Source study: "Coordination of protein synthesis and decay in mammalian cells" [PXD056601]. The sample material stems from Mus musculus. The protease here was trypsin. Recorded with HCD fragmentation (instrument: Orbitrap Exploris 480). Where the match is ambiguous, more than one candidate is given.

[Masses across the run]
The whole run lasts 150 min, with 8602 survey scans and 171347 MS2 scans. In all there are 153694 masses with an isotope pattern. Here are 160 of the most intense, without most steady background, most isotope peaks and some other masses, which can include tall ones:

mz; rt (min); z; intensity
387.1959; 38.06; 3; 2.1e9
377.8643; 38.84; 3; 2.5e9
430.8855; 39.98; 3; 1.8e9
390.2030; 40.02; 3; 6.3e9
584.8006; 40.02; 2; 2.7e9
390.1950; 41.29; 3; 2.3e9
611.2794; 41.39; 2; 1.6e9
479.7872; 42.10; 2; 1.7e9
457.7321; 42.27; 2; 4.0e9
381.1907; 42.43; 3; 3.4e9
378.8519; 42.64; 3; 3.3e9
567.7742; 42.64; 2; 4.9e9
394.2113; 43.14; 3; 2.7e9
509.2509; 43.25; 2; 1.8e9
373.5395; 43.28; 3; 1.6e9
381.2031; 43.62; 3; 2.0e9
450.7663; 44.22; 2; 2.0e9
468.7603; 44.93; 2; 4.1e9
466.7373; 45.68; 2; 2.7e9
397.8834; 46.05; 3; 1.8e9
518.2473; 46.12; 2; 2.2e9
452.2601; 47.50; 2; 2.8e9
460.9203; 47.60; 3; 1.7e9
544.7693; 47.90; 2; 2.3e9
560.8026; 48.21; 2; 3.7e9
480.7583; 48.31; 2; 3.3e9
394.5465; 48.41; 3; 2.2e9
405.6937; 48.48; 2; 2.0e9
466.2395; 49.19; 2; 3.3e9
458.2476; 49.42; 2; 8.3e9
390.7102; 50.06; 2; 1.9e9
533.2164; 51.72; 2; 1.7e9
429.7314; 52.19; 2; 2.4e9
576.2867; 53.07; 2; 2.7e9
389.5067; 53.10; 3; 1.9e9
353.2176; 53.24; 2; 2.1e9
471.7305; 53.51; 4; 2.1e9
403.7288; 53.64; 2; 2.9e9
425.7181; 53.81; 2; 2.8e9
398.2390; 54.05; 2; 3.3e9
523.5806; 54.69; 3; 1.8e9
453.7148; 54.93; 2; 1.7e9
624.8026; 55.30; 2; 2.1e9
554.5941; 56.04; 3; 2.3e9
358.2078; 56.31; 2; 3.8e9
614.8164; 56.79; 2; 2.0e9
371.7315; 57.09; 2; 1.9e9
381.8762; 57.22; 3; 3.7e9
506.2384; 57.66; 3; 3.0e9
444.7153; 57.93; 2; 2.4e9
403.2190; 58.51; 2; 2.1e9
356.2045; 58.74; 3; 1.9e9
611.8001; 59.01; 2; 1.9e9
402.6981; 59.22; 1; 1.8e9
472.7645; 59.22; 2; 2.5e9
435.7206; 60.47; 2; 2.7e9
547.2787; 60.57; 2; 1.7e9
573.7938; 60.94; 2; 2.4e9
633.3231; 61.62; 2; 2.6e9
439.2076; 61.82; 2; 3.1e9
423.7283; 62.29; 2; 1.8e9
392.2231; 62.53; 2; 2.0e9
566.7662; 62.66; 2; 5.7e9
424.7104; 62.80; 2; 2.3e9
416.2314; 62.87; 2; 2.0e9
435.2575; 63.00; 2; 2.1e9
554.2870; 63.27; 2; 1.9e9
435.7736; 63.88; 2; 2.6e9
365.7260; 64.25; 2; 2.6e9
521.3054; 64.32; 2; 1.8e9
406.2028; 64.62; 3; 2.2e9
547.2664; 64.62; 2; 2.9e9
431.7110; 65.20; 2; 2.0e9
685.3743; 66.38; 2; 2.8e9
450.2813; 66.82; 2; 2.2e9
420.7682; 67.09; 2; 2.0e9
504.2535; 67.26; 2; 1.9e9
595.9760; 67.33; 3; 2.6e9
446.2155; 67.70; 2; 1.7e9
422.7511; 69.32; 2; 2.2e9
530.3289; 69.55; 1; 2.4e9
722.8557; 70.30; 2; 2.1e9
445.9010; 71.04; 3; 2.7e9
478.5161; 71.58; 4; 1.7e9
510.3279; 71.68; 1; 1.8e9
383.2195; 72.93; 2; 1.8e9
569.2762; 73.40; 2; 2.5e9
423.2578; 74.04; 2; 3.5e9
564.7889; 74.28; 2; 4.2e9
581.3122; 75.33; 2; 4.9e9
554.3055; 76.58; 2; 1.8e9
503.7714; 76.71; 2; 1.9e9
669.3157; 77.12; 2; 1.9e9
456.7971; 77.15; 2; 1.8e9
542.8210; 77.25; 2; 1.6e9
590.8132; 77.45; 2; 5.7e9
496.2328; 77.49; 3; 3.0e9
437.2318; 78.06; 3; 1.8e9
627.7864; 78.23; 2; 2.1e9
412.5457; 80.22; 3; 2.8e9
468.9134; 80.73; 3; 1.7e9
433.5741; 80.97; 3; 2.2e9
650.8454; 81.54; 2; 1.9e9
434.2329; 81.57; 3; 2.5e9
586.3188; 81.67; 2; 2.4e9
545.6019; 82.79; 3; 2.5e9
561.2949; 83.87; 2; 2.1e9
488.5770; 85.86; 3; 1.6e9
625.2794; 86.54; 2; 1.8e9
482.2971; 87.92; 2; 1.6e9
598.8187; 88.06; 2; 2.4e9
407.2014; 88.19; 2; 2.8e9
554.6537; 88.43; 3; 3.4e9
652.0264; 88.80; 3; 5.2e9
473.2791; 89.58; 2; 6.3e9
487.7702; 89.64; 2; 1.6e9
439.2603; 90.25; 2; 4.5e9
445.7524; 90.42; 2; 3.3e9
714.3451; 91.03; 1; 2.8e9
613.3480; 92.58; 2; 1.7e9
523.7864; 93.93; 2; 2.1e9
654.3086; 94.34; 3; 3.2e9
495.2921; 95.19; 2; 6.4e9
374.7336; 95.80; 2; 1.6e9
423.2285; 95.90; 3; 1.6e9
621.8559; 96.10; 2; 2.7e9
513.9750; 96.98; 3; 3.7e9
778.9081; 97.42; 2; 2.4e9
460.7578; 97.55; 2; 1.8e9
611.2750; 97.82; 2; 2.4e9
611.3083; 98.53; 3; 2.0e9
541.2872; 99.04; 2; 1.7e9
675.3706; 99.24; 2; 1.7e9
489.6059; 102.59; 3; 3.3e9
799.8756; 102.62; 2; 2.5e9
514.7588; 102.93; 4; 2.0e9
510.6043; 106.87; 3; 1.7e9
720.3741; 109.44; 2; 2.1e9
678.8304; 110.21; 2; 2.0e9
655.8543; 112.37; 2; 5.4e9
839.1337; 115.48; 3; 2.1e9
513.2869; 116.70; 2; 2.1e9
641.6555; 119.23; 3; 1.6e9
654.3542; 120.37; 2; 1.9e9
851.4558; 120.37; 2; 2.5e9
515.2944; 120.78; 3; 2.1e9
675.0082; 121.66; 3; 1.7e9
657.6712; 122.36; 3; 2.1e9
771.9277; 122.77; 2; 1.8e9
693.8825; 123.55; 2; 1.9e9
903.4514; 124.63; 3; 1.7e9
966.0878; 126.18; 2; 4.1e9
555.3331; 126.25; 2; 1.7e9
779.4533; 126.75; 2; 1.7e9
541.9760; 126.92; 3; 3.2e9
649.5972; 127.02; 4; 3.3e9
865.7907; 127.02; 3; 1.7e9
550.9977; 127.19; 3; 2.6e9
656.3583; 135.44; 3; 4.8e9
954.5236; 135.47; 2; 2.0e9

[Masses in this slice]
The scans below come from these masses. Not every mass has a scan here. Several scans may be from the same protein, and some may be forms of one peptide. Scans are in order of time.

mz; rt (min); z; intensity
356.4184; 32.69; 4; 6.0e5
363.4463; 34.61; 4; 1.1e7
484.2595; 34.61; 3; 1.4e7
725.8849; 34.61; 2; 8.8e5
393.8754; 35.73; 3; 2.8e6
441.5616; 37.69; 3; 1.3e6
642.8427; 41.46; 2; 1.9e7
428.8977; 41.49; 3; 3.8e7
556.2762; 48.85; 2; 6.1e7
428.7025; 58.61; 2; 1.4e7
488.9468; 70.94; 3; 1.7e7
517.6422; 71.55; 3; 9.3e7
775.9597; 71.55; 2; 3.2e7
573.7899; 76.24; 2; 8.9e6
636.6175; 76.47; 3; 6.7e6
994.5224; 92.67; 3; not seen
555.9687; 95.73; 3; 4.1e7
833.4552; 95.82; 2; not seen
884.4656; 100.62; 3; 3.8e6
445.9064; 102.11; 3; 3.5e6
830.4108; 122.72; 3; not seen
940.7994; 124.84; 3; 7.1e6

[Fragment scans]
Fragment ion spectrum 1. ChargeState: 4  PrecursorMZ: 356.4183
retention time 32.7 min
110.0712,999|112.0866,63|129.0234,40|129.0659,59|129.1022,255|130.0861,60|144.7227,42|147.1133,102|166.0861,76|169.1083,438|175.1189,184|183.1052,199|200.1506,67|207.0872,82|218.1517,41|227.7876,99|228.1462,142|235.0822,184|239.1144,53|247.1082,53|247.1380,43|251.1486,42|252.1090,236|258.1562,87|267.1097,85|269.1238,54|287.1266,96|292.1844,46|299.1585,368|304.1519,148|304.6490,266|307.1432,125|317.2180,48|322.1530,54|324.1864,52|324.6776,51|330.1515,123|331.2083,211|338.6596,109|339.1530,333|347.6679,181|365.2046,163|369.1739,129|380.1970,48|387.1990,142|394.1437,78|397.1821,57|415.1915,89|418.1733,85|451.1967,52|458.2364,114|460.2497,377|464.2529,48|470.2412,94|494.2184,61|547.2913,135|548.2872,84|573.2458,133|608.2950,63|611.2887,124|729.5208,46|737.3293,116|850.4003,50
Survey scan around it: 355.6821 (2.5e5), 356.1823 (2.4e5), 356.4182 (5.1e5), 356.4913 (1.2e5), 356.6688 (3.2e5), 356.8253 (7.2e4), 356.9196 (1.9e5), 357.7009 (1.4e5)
Peptide matches:
1) RAHAGDELHEC(cam)K (confident, 99%)
Peak identities: 147.11: y(1); 307.14: y(2); 573.25: y(4); 287.13: y(4)++; 494.22: y(8)++; 228.15: b(2); 365.20: b(3); 183.11: b(3)++; 247.14: b(5)++; 608.30: b(6); 304.65: b(6)++; 737.33: b(7); 369.17: b(7)++; 850.40: b(8); 129.10: y(1)-H2O; 130.09: y(1)-NH3; 418.17: y(3)-H2O; 200.15: a(2); 110.07: imm. H; 112.09: imm. R-NH3

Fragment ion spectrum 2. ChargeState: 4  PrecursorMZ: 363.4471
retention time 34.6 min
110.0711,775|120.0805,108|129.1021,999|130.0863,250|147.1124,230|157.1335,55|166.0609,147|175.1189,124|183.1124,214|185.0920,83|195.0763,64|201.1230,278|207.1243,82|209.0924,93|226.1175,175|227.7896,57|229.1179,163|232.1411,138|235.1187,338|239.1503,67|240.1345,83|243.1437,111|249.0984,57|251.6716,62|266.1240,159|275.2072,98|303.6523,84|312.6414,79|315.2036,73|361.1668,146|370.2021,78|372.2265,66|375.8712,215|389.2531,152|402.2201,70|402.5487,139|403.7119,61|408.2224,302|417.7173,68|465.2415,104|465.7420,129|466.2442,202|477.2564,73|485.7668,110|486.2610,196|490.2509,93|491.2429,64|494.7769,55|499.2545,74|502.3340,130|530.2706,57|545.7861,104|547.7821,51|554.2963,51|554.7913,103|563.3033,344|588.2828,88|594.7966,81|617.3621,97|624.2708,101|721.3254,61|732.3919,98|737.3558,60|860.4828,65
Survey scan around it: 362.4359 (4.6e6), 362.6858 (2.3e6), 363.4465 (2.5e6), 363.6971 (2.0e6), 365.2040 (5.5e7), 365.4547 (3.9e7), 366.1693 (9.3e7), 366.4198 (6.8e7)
Peptide matches:
1) LDPHQKDDINKK (confident, 99%)
Peak identities: 147.11: y(1); 275.21: y(2); 389.25: y(3); 502.33: y(4); 251.67: y(4)++; 617.36: y(5); 732.39: y(6); 860.48: y(7); 494.78: y(8)++; 563.30: y(9)++; 375.87: y(9)+++; 408.22: y(10)+++; 229.12: b(2); 129.10: y(1)-H2O; 130.09: y(1)-NH3; 372.23: y(3)-NH3; 485.77: y(8)-H2O++; 486.26: y(8)-NH3++; 554.30: y(9)-H2O++; 554.79: y(9)-NH3++; 201.12: a(2); 207.12: internal PH-CO; 235.12: internal PH; 243.14: internal NK; 266.12: internal HQ; 721.33: internal PHQKDD; 110.07: imm. H

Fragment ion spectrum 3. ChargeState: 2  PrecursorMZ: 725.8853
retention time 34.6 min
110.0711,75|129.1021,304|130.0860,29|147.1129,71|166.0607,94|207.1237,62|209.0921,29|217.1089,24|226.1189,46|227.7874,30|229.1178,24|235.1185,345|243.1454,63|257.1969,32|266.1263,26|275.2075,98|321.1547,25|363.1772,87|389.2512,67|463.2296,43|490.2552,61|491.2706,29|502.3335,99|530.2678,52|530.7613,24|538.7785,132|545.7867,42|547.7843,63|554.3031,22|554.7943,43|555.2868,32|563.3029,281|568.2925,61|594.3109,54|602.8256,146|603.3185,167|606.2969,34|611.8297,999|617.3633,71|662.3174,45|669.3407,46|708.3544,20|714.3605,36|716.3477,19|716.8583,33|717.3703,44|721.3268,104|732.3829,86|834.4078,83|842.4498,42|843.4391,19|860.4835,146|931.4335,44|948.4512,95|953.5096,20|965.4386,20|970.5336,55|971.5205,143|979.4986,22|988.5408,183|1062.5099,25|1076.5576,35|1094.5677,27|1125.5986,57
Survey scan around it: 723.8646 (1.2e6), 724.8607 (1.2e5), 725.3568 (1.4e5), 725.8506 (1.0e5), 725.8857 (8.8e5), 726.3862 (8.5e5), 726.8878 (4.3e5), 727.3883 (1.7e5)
Same neutral mass as scan 2, at another charge and at about the same time. The peaks in common include that scan's y(1), y(2), y(3), y(4), y(5), y(6), y(7) and y(9)++.
Peptide matches:
1) LDPHQKDDINKK (confident, 99%)
Peak identities: 147.11: y(1); 275.21: y(2); 389.25: y(3); 502.33: y(4); 617.36: y(5); 732.38: y(6); 860.48: y(7); 988.54: y(8); 1125.60: y(9); 563.30: y(9)++; 611.83: y(10)++; 669.34: y(11)++; 229.12: b(2); 463.23: b(4); 834.41: b(7); 1062.51: b(9); 129.10: y(1)-H2O; 130.09: y(1)-NH3; 257.20: y(2)-H2O; 970.53: y(8)-H2O; 971.52: y(8)-NH3; 554.30: y(9)-H2O++; 554.79: y(9)-NH3++; 602.83: y(10)-H2O++; 603.32: y(10)-NH3++; 931.43: b(8)-H2O; 717.37: precursor-NH3++; 207.12: internal PH-CO; 235.12: internal PH; 243.15: internal NK; 266.13: internal HQ; 363.18: internal PHQ; 491.27: internal PHQK; 606.30: internal PHQKD; 721.33: internal PHQKDD; 110.07: imm. H

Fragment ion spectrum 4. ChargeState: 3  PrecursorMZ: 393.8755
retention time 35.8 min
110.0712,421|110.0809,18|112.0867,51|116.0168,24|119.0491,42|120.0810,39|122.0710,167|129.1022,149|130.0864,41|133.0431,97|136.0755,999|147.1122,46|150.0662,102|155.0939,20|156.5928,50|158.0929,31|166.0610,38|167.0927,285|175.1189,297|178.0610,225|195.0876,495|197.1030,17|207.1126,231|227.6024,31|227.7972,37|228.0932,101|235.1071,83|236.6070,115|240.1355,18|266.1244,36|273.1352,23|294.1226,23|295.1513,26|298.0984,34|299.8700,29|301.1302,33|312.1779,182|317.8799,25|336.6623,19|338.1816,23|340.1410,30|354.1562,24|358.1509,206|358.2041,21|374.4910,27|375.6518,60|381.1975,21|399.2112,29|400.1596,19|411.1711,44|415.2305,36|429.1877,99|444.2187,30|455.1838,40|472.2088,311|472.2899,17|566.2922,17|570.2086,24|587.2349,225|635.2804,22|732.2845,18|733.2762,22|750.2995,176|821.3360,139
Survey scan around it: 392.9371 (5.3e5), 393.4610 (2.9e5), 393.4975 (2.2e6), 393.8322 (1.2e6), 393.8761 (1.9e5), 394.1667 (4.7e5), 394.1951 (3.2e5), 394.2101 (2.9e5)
Peptide matches:
1) KREAEEVYR (unlikely, 30%)
2) anything else (likely, 70%)
Peak identities: 175.12: y(1); 338.18: y(2); 566.29: y(4); 158.09: y(1)-NH3; 112.09: imm. R-NH3; 136.08: imm. Y

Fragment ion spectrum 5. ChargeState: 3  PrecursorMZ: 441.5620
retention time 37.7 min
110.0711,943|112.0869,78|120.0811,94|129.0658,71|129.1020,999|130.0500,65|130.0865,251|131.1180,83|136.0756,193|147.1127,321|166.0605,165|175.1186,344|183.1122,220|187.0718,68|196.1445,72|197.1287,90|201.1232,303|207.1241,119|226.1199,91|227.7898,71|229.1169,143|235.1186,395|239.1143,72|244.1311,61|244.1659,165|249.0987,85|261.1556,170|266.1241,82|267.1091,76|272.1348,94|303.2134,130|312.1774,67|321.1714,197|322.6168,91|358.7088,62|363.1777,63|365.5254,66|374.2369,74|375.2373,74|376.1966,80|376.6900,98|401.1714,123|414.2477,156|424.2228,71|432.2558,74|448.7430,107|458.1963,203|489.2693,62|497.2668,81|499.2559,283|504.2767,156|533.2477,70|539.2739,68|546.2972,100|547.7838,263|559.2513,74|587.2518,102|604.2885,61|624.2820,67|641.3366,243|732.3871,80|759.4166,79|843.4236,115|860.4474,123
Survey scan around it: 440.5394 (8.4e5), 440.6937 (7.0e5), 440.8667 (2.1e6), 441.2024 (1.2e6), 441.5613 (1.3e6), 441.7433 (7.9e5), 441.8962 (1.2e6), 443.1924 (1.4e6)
Compared with scan 3, this peptide measures about 128.09 Da lighter. The peaks in common include scan 3's b(2) and y(1). Moved by the same mass: that scan's y(3) to 261.16 (y(2) here), y(4) to 374.24 (y(3) here), y(5) to 489.27 (y(4) here), y(6) to 604.29 (y(5) here), y(7) to 732.39 (y(6) here).
Peptide matches:
1) LDPHQKDDINK (confident, 99%)
Peak identities: 147.11: y(1); 261.16: y(2); 374.24: y(3); 489.27: y(4); 604.29: y(5); 732.39: y(6); 860.45: y(7); 499.26: y(8)++; 547.78: y(9)++; 365.53: y(9)+++; 229.12: b(2); 129.10: y(1)-H2O; 130.09: y(1)-NH3; 244.13: y(2)-NH3; 843.42: y(7)-NH3; 539.27: y(9)-NH3++; 201.12: a(2); 363.18: internal PHQ; 110.07: imm. H

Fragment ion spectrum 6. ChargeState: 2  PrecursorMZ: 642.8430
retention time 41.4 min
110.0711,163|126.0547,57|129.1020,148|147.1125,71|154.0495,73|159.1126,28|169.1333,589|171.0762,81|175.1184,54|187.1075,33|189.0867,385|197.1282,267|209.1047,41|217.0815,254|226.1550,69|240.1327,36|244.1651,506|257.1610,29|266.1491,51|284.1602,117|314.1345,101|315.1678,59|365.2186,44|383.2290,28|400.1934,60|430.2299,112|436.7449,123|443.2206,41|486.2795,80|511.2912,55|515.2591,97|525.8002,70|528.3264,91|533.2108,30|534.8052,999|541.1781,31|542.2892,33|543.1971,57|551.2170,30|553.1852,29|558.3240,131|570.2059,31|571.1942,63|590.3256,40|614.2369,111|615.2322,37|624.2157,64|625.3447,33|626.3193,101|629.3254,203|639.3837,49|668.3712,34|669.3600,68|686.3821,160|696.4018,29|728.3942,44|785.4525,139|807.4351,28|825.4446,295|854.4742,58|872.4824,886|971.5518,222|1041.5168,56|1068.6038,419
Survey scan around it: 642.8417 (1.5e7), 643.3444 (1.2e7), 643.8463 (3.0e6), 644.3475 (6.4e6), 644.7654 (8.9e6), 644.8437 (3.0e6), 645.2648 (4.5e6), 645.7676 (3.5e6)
Peptide matches:
1) SEPVSVQKGEPK (confident, 99%)
Peak identities: 147.11: y(1); 244.17: y(2); 430.23: y(4); 558.32: y(5); 686.38: y(6); 785.45: y(7); 872.48: y(8); 436.74: y(8)++; 971.55: y(9); 486.28: y(9)++; 1068.60: y(10); 534.81: y(10)++; 217.08: b(2); 314.13: b(3); 1041.52: b(10); 129.10: y(1)-H2O; 226.16: y(2)-H2O; 668.37: y(6)-H2O; 669.36: y(6)-NH3; 854.47: y(8)-H2O; 525.80: y(10)-H2O++; 590.33: y(11)-H2O++; 189.09: a(2); 159.11: internal VS-CO; 169.13: internal PV-CO; 187.11: internal VS; 197.13: internal PV; 257.16: internal QK; 266.15: internal PVS-H2O; 284.16: internal PVS; 315.17: internal SVQ; 383.23: internal PVSV; 443.22: internal QKGE; 639.38: internal PVSVQK

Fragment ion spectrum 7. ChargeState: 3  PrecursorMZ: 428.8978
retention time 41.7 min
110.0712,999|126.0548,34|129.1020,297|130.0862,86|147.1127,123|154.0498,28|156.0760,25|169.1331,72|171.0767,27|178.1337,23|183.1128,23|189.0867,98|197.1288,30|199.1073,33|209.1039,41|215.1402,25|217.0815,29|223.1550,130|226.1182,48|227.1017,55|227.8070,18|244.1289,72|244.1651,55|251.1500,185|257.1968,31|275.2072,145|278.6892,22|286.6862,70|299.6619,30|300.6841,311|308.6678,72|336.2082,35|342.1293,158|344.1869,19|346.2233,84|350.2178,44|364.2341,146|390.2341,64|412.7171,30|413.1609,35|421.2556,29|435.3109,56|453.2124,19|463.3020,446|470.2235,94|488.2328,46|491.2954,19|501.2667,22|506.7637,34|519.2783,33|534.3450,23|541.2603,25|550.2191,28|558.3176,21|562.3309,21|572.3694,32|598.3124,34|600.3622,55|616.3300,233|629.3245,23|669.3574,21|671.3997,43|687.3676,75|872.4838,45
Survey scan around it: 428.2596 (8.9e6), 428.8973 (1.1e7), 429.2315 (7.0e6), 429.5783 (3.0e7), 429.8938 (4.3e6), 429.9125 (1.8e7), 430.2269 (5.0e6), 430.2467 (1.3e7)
Same neutral mass as scan 6, in a different charge state and at about the same time. The peaks in common include scan 6's b(2), y(1), y(2), y(5) and y(8).
Peptide matches:
1) SEPVSVQKGEPK (probable, 90%)
Peak identities: 147.11: y(1); 244.17: y(2); 558.32: y(5); 872.48: y(8); 217.08: b(2); 129.10: y(1)-H2O; 130.09: y(1)-NH3; 669.36: y(6)-NH3; 189.09: a(2)
Looks chimeric with: HLLVHAPEDKK (3+), giving 251.15: b(2); 275.21: y(2); 364.23: b(3); 390.23: y(3); 463.30: b(4); 519.28: y(4); 600.36: b(5); 616.33: y(5); 671.40: b(6); 687.37: y(6)

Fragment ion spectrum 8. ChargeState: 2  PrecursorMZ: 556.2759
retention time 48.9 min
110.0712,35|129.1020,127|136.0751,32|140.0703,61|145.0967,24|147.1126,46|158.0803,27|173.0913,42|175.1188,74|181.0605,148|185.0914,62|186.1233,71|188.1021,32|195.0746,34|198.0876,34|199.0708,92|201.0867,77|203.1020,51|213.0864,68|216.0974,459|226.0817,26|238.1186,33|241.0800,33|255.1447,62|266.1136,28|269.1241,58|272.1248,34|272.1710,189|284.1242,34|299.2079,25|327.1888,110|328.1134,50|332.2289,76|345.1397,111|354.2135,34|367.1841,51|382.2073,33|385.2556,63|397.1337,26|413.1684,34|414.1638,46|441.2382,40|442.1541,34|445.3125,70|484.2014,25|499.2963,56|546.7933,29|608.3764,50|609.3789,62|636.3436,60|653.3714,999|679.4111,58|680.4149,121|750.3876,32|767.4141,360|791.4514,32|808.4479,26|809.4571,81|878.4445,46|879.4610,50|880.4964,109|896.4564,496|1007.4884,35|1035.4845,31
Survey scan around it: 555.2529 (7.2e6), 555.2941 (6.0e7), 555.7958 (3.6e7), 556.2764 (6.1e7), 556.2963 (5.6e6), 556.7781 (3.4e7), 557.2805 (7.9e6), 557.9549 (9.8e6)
Peptide matches:
1) SQENPGNLPR (confident, 99%)
Peak identities: 175.12: y(1); 272.17: y(2); 385.26: y(3); 499.30: y(4); 653.37: y(6); 327.19: y(6)++; 767.41: y(7); 896.46: y(8); 216.10: b(2); 345.14: b(3); 255.14: y(2)-NH3; 636.34: y(6)-NH3; 750.39: y(7)-NH3; 878.44: y(8)-H2O; 1007.49: y(9)-NH3; 198.09: b(2)-H2O; 199.07: b(2)-NH3; 328.11: b(3)-NH3; 442.15: b(4)-NH3; 188.10: a(2); 269.12: internal NPG; 382.21: internal PGNL
Looks chimeric with: ETAEAYLGKK (2+), giving 147.11: y(1); 332.23: y(3); 445.31: y(4); 608.38: y(5); 679.41: y(6)

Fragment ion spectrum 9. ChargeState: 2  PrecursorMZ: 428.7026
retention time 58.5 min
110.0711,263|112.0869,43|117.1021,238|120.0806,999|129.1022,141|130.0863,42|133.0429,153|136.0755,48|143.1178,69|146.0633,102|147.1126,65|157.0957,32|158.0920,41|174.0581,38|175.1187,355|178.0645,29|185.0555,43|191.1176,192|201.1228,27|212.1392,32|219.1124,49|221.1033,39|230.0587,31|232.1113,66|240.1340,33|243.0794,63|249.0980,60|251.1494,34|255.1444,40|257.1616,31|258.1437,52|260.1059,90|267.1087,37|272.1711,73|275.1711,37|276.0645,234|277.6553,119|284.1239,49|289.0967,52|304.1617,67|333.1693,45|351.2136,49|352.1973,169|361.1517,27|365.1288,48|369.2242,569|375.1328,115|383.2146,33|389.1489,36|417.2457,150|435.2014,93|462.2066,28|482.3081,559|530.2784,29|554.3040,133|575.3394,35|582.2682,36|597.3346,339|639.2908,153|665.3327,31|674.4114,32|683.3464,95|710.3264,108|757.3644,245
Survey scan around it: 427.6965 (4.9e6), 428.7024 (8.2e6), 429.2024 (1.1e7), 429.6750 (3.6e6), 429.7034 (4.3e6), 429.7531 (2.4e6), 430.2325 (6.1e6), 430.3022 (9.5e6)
Peptide matches:
1) (ac)-MEPGQPR (possible, 50%)
2) anything else (possible, 50%)
Peak identities: 175.12: y(1); 272.17: y(2); 554.30: y(5); 277.66: y(5)++; 683.35: y(6); 174.06: b(1); 158.09: y(1)-NH3; 255.14: y(2)-NH3; 665.33: y(6)-H2O; 333.17: y(6)-H2O++; 146.06: a(1); 112.09: imm. R-NH3

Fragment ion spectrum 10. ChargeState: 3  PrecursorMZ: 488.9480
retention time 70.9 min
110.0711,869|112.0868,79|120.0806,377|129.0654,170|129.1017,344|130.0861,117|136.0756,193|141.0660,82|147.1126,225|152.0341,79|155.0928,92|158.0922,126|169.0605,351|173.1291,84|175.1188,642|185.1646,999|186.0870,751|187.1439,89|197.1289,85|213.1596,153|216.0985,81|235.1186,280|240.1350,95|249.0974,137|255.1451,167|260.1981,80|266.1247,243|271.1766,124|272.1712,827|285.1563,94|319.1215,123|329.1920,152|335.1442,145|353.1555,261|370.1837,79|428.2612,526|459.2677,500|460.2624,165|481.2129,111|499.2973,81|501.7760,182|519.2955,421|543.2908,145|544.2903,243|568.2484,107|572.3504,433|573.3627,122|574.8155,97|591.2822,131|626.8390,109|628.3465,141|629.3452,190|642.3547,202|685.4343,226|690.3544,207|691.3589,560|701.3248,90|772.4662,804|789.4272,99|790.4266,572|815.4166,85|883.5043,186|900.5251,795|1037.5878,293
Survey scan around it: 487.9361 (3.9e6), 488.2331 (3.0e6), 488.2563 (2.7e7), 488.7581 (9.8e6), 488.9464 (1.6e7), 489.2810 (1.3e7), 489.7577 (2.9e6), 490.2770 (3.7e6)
Peptide matches:
1) RLTGPGLSKGPEPR (possible, 40%)
2) anything else (possible, 60%)
Peak identities: 175.12: y(1); 272.17: y(2); 883.50: y(8); 1037.59: y(10); 519.30: y(10)++; 428.26: b(4); 158.09: y(1)-NH3; 255.15: y(2)-NH3; 112.09: imm. R-NH3
Looks chimeric with: GQVFDVGPR (2+), giving 186.09: b(2); 285.16: b(3); 329.19: y(3); 543.29: y(5); 690.35: y(6); 789.43: y(7)

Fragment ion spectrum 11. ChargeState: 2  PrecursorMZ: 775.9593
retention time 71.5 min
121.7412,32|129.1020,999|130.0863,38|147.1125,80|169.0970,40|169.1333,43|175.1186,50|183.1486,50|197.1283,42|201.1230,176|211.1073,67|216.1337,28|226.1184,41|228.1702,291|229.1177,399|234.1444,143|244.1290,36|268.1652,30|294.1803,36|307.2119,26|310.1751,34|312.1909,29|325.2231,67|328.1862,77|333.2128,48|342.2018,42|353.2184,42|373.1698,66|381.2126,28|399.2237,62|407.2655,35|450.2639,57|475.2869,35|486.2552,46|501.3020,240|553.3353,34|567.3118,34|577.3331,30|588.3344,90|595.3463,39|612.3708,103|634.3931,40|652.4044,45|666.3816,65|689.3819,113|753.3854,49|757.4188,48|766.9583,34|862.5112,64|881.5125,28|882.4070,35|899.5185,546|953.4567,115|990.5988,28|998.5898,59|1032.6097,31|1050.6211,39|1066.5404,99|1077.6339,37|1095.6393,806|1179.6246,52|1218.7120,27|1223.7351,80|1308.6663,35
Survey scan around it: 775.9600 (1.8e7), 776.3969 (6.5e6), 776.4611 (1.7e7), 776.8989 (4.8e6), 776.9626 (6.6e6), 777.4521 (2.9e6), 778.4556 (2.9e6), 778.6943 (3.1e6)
Peptide matches:
1) EVVKPVPITSPAVSK (confident, 99%)
Peak identities: 147.11: y(1); 234.14: y(2); 333.21: y(3); 501.30: y(5); 588.33: y(6); 689.38: y(7); 899.52: y(9); 450.26: y(9)++; 998.59: y(10); 1095.64: y(11); 1223.74: y(12); 612.37: y(12)++; 229.12: b(2); 328.19: b(3); 553.34: b(5); 652.40: b(6); 1050.62: b(10); 1218.71: b(12); 129.10: y(1)-H2O; 130.09: y(1)-NH3; 216.13: y(2)-H2O; 881.51: y(9)-H2O; 1077.63: y(11)-H2O; 211.11: b(2)-H2O; 310.18: b(3)-H2O; 634.39: b(6)-H2O; 1032.61: b(10)-H2O; 201.12: a(2); 766.96: precursor-H2O++; 169.10: internal PA; 169.13: internal PV-CO; 197.13: internal PV; 228.17: internal VK; 268.17: internal PAV; 294.18: internal PVP; 312.19: internal PIT; 325.22: internal VKP; 399.22: internal PITS; 407.27: internal PVPI; 567.31: internal PITSPA; 595.35: internal PVPITS

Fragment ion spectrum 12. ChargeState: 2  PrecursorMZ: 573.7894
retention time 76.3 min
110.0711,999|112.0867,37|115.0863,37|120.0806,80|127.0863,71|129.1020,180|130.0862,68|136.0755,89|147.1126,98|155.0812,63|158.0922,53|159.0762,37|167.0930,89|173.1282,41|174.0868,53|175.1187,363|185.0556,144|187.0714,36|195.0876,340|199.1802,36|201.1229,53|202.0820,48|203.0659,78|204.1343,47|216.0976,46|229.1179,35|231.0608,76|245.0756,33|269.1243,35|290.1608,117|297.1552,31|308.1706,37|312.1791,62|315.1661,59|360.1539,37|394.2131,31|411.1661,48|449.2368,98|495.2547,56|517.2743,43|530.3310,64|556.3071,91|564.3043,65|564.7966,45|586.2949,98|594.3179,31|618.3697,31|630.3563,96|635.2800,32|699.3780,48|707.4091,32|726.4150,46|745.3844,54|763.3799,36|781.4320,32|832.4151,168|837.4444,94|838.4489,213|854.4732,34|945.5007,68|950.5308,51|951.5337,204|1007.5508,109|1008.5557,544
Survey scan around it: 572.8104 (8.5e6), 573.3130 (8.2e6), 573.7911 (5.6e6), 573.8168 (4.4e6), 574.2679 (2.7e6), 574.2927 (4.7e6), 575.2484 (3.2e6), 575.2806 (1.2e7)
Peptide matches:
1) NSLSDLNIDR (confident, 99%)
Peak identities: 175.12: y(1); 517.27: y(4); 630.36: y(5); 745.38: y(6); 832.42: y(7); 945.50: y(8); 202.08: b(2); 315.17: b(3); 158.09: y(1)-NH3; 185.06: b(2)-NH3; 297.16: b(3)-H2O; 174.09: a(2); 112.09: imm. R-NH3

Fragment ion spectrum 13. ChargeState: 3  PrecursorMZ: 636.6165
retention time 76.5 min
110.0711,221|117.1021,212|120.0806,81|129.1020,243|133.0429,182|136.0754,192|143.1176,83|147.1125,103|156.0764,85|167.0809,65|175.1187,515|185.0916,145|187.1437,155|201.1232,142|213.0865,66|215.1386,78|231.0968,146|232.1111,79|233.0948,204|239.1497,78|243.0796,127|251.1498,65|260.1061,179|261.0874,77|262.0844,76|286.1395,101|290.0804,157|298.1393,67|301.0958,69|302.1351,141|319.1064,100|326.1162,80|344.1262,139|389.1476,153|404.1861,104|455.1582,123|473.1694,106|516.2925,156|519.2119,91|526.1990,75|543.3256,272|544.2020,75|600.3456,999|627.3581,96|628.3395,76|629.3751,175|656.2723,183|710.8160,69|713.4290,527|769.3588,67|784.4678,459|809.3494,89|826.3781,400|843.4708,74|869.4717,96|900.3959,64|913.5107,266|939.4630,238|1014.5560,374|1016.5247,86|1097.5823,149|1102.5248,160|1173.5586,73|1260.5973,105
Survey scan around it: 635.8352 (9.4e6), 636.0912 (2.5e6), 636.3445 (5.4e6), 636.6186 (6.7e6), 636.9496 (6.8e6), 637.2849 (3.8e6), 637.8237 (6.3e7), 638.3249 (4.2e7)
Peptide matches:
1) VC(cam)EVC(cam)SAYLGLHDNDR (confident, 99%)
Peak identities: 175.12: y(1); 404.19: y(3); 519.21: y(4); 656.27: y(5); 769.36: y(6); 826.38: y(7); 939.46: y(8); 1102.52: y(9); 1173.56: y(10); 1260.60: y(11); 710.82: y(12)++; 260.11: b(2); 389.15: b(3); 809.35: y(7)-NH3; 232.11: a(2); 301.10: internal C(cam)SA-H2O; 319.11: internal C(cam)SA; 110.07: imm. H; 133.04: imm. C(cam); 136.08: imm. Y

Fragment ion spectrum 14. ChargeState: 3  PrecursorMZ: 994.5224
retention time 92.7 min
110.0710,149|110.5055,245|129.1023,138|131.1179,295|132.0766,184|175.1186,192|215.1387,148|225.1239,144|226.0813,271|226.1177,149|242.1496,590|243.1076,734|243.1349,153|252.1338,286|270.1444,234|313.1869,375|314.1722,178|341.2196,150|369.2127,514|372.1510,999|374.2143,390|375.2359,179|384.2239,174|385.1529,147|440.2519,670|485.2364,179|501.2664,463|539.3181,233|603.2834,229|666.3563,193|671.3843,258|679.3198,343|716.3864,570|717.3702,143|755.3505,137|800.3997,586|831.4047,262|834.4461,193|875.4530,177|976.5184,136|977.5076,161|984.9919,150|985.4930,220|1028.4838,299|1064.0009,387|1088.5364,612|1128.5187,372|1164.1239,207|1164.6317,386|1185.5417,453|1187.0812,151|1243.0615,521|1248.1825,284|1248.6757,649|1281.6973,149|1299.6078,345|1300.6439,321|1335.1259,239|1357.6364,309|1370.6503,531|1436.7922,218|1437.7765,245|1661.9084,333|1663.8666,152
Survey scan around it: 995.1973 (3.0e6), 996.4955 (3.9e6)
Peptide matches:
1) NQELPAPAQQ(deam)LQPQPAAVQGLEPARAEK via the M+1 peak (unlikely, 25%)
2) NQELPAPAQ(deam)QLQPQPAAVQGLEPARAEK via the M+1 peak (unlikely, 25%)
3) NQELPAPAQQLQ(deam)PQPAAVQGLEPARAEK via the M+1 peak (unlikely, 20%)
4) NQELPAPAQQLQPQPAAVQGLEPARAEK via the M+2 peak (unlikely, 15%)
5) anything else (unlikely, 15%)
The extra dalton could be deamidation or an isotope peak.
Peak identities, assuming the first: 671.38: y(6); 1436.79: y(14); 1661.91: y(16); 1164.63: y(22)++; 1248.68: y(24)++; 243.11: b(2); 372.15: b(3); 485.24: b(4); 129.10: y(1)-H2O; 226.08: b(2)-NH3; 242.15: internal AAV

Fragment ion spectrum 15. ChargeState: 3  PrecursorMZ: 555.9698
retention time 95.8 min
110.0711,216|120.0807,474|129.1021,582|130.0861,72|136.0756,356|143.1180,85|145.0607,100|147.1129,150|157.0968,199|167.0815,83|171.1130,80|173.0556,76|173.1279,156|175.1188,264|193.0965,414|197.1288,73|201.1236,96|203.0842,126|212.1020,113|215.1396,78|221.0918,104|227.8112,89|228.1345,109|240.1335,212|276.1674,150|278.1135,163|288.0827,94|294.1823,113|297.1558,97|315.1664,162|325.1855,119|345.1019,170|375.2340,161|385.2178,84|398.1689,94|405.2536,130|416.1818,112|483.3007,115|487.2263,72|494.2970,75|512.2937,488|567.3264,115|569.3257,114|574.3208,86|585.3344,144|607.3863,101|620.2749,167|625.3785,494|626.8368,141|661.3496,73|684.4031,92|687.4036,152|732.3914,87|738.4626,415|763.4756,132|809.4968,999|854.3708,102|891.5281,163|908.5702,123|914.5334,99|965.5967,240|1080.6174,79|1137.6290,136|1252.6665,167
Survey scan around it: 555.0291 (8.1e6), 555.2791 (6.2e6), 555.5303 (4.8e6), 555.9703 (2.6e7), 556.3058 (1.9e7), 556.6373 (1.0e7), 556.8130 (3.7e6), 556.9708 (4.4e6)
Peptide matches:
1) GSLGVDGDGVALLHVTR (confident, 99%)
Peak identities: 175.12: y(1); 276.17: y(2); 375.23: y(3); 512.29: y(4); 625.38: y(5); 738.46: y(6); 809.50: y(7); 405.25: y(7)++; 908.57: y(8); 965.60: y(9); 483.30: y(9)++; 1080.62: y(10); 1137.63: y(11); 569.33: y(11)++; 1252.67: y(12); 626.84: y(12)++; 145.06: b(2); 315.17: b(4); 240.13: b(3)-H2O; 297.16: b(4)-H2O; 129.10: internal GV-CO; 143.12: internal LG-CO; 157.10: internal GV; 171.11: internal LG; 173.06: internal DG; 173.13: internal SL-CO; 201.12: internal SL; 228.13: internal GVA; 288.08: internal DGD; 345.10: internal DGDG; 110.07: imm. H
Looks chimeric with: GYGAGVITVFK (2+), giving 147.11: y(1); 221.09: b(2); 278.11: b(3); 294.18: y(2); 494.30: y(4); 607.39: y(5); 763.48: y(7); 891.53: y(9)

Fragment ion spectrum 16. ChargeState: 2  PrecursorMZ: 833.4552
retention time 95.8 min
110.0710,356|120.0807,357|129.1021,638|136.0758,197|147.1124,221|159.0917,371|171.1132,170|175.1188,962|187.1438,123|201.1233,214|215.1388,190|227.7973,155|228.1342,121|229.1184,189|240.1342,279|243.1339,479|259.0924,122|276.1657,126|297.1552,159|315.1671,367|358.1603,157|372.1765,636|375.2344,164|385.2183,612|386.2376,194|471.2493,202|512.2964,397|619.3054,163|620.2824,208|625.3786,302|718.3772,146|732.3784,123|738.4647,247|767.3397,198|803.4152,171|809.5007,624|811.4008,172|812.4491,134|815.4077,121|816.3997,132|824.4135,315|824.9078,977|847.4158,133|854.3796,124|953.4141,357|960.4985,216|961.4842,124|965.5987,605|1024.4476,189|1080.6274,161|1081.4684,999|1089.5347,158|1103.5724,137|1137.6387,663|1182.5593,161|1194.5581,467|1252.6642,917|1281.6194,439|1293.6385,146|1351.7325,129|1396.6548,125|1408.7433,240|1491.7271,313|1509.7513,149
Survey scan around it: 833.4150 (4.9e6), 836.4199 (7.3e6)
The same neutral mass as scan 15, at another charge and at about the same time. The peaks in common include scan 15's y(4), y(5), y(6), y(7), y(9), y(10), y(11) and y(12).
Peptide matches:
1) GSLGVDGDGVALLHVTR (probable, 90%)
Peak identities: 175.12: y(1); 276.17: y(2); 375.23: y(3); 512.30: y(4); 625.38: y(5); 738.46: y(6); 809.50: y(7); 965.60: y(9); 1080.63: y(10); 1137.64: y(11); 1252.66: y(12); 1351.73: y(13); 1408.74: y(14); 315.17: b(4); 240.13: b(3)-H2O; 297.16: b(4)-H2O; 228.13: internal GVA; 110.07: imm. H

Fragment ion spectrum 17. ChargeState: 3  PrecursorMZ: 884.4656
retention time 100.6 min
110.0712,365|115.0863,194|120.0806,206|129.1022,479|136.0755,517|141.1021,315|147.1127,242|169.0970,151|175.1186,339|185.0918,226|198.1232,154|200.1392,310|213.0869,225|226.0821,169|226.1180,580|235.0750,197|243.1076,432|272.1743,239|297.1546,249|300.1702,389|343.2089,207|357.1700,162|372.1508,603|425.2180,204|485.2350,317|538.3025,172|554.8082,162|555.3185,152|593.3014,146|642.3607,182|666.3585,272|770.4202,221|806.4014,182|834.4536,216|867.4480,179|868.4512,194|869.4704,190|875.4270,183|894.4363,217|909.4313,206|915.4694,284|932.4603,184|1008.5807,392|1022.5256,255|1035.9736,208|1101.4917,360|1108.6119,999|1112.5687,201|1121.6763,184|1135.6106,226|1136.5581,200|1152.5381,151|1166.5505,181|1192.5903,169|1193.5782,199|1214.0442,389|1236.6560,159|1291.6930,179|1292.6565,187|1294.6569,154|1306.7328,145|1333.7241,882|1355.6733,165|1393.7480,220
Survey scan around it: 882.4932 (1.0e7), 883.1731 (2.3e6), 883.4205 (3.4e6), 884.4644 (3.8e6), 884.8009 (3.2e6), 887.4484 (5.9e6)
Peptide matches:
1) NQELPAPAQQLQPQPAAVQGLEPAR (probable, 90%)
Peak identities: 175.12: y(1); 343.21: y(3); 642.36: y(6); 770.42: y(7); 869.47: y(8); 1108.61: y(11); 554.81: y(11)++; 1236.66: y(12); 1333.72: y(13); 243.11: b(2); 372.15: b(3); 485.24: b(4); 226.08: b(2)-NH3; 932.46: b(9)-NH3; 297.15: internal PAQ; 593.30: internal PAPAQQ; 666.36: internal PAQQLQ

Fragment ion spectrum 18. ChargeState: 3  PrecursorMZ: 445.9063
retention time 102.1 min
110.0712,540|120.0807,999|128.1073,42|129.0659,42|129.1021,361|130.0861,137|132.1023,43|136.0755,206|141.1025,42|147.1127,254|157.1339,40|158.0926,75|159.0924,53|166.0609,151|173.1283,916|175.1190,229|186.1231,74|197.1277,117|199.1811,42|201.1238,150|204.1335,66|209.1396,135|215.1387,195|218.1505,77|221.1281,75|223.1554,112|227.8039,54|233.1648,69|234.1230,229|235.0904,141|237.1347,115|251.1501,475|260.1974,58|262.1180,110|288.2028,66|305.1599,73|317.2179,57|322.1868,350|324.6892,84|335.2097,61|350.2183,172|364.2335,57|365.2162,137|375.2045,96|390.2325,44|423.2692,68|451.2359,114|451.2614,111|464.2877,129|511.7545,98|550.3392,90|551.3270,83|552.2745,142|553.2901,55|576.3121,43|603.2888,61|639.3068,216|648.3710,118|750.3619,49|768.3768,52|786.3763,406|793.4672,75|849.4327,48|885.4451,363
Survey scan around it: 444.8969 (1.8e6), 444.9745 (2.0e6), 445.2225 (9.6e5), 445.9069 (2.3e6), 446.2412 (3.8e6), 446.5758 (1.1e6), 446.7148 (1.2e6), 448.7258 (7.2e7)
Peptide matches:
1) SLLHVFSTEFR (confident, 99%)
Peak identities: 175.12: y(1); 322.19: y(2); 451.24: y(3); 552.27: y(4); 639.31: y(5); 786.38: y(6); 885.45: y(7); 511.75: y(8)++; 201.12: b(2); 451.26: b(4); 550.34: b(5); 158.09: y(1)-NH3; 305.16: y(2)-NH3; 768.38: y(6)-H2O; 173.13: a(2); 423.27: a(4); 209.14: internal HV-CO; 223.16: internal LH-CO; 237.13: internal HV; 251.15: internal LH; 350.22: internal LHV; 364.23: internal LLH; 110.07: imm. H; 120.08: imm. F

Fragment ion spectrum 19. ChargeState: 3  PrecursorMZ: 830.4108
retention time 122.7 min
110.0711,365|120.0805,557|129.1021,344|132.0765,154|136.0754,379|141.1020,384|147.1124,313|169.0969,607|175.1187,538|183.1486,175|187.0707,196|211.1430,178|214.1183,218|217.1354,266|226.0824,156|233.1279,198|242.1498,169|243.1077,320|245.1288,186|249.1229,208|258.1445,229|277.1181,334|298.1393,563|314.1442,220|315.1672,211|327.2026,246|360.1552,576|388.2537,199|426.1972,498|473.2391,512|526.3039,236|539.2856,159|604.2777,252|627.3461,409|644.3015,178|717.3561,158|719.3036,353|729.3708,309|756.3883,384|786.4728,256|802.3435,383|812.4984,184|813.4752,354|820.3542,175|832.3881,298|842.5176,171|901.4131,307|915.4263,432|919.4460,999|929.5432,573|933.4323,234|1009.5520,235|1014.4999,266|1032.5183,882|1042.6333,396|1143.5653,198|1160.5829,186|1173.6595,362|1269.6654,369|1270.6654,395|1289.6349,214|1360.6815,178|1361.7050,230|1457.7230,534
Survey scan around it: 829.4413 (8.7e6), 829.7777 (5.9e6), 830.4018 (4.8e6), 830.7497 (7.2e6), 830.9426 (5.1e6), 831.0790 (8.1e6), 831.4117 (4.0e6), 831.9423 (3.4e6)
Peptide matches:
1) IPFDLMDTVPAEQLYETHLEK (confident, 99%)
Peak identities: 147.11: y(1); 526.30: y(4); 627.35: y(5); 756.39: y(6); 919.45: y(7); 1160.58: y(9); 1289.63: y(10); 1360.68: y(11); 729.37: y(12)++; 211.14: b(2); 473.24: b(4); 717.36: b(6); 832.39: b(7); 933.43: b(8); 1032.52: b(9); 1457.72: b(13); 129.10: y(1)-H2O; 258.14: y(2)-H2O; 1143.57: y(9)-NH3; 915.43: b(8)-H2O; 1014.50: b(9)-H2O; 183.15: a(2); 141.10: internal PA-CO; 169.10: internal PA; 217.14: internal PF-CO; 242.15: internal QL; 245.13: internal PF; 298.14: internal PAE; 360.16: internal PFD; 426.20: internal PAEQ; 539.29: internal PAEQL; 604.28: internal PFDLM; 719.30: internal PFDLMD; 110.07: imm. H; 120.08: imm. F; 136.08: imm. Y

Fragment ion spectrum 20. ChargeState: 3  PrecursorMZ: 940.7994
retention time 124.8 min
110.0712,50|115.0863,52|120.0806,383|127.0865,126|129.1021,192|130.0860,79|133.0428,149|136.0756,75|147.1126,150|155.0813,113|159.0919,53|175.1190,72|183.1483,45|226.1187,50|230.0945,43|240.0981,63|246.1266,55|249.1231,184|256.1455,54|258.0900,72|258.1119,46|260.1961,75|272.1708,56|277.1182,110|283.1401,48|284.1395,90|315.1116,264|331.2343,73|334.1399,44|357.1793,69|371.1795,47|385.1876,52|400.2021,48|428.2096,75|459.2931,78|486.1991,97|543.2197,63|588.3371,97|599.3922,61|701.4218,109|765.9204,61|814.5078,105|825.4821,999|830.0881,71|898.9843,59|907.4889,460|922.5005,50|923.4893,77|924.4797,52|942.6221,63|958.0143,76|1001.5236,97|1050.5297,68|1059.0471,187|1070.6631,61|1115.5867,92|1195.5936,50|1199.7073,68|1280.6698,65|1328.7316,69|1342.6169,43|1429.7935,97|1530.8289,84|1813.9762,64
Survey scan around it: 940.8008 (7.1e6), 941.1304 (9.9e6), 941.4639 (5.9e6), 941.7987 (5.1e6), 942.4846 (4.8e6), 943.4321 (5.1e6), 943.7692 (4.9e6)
Peptide matches:
1) FEGPC(cam)IDSTPWTTEEQKLLEQALK (confident, 99%)
Peak identities: 147.11: y(1); 260.20: y(2); 331.23: y(3); 459.29: y(4); 588.34: y(5); 701.42: y(6); 814.51: y(7); 1070.66: y(9); 1199.71: y(10); 1328.73: y(11); 1429.79: y(12); 1530.83: y(13); 765.92: y(13)++; 1813.98: y(15); 907.49: y(15)++; 958.01: y(16)++; 1001.52: y(17)++; 1059.05: y(18)++; 1115.59: y(19)++; 1195.59: y(20)++; 277.12: b(2); 334.14: b(3); 129.10: y(1)-H2O; 130.09: y(1)-NH3; 898.98: y(15)-NH3++; 1050.53: y(18)-NH3++; 249.12: a(2); 127.09: internal GP-CO; 155.08: internal GP; 230.09: internal PC(cam)-CO; 256.15: internal PW-CO; 258.09: internal PC(cam); 284.14: internal PW; 315.11: internal GPC(cam); 385.19: internal TPW; 486.20: internal PC(cam)ID; 120.08: imm. F; 133.04: imm. C(cam); 159.09: imm. W

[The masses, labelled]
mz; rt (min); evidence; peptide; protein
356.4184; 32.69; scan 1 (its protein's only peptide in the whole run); RAHAGDELHEC(cam)K; Zfp955a (rests on one peptide)
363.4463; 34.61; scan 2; LDPHQKDDINKK; Dnajc2
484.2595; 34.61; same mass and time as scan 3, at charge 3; LDPHQKDDINKK; Dnajc2
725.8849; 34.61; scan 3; LDPHQKDDINKK; Dnajc2
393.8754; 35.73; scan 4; KREAEEVYR (only a guess); Luc7l2, if the peptide is right
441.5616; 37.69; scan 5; LDPHQKDDINK; Dnajc2
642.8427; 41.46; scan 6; SEPVSVQKGEPK; Pdlim5
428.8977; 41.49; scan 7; SEPVSVQKGEPK; Pdlim5
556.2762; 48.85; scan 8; SQENPGNLPR; Fam234a
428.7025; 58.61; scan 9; (ac)-MEPGQPR (uncertain); Nt5c1a, if the peptide is right
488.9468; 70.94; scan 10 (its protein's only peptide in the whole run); RLTGPGLSKGPEPR (only a guess); Mzb1, if the peptide is right (rests on one peptide)
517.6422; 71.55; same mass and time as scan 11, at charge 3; EVVKPVPITSPAVSK; Pdlim5
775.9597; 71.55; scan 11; EVVKPVPITSPAVSK; Pdlim5
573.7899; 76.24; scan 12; NSLSDLNIDR; Arhgap35
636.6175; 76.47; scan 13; VC(cam)EVC(cam)SAYLGLHDNDR; Luc7l2 (or a close relative)
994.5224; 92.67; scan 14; NQELPAPAQQ(deam)LQPQPAAVQGLEPARAEK via the M+1 peak (uncertain); Tmem165
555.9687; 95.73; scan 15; GSLGVDGDGVALLHVTR; Fam234a
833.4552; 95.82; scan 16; GSLGVDGDGVALLHVTR; Fam234a
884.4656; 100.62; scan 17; NQELPAPAQQLQPQPAAVQGLEPAR; Tmem165
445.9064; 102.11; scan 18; SLLHVFSTEFR; Rpusd2
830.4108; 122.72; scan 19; IPFDLMDTVPAEQLYETHLEK; Arhgap35
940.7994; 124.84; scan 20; FEGPC(cam)IDSTPWTTEEQKLLEQALK; Dnajc2

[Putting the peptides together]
- Scans 2, 3, 5 and 20: 3 peptides of DnaJ homolog subfamily C member 2 (Dnajc2, P54103). These scans cover residues 509-520 and 544-567 of its 621 residues.
- Scans 6, 7 and 11: 2 peptides of PDZ and LIM domain protein 5 (Pdlim5, Q8CI51). These scans cover residues 90-116 of its 591 residues.
- Scans 8, 15 and 16: 2 peptides of Protein FAM234A (Fam234a, Q8C0Z1). These scans cover residues 21-30 and 257-273 of its 555 residues.
- Scans 12 and 19: 2 peptides of Rho GTPase-activating protein 35 (Arhgap35, Q91YM2). These scans cover residues 402-422 and 588-597 of its 1499 residues.
- Scans 14 and 17: 2 peptides of GDT1 family protein (Tmem165, B2RUD1). These scans cover residues 43-70 of its 323 residues.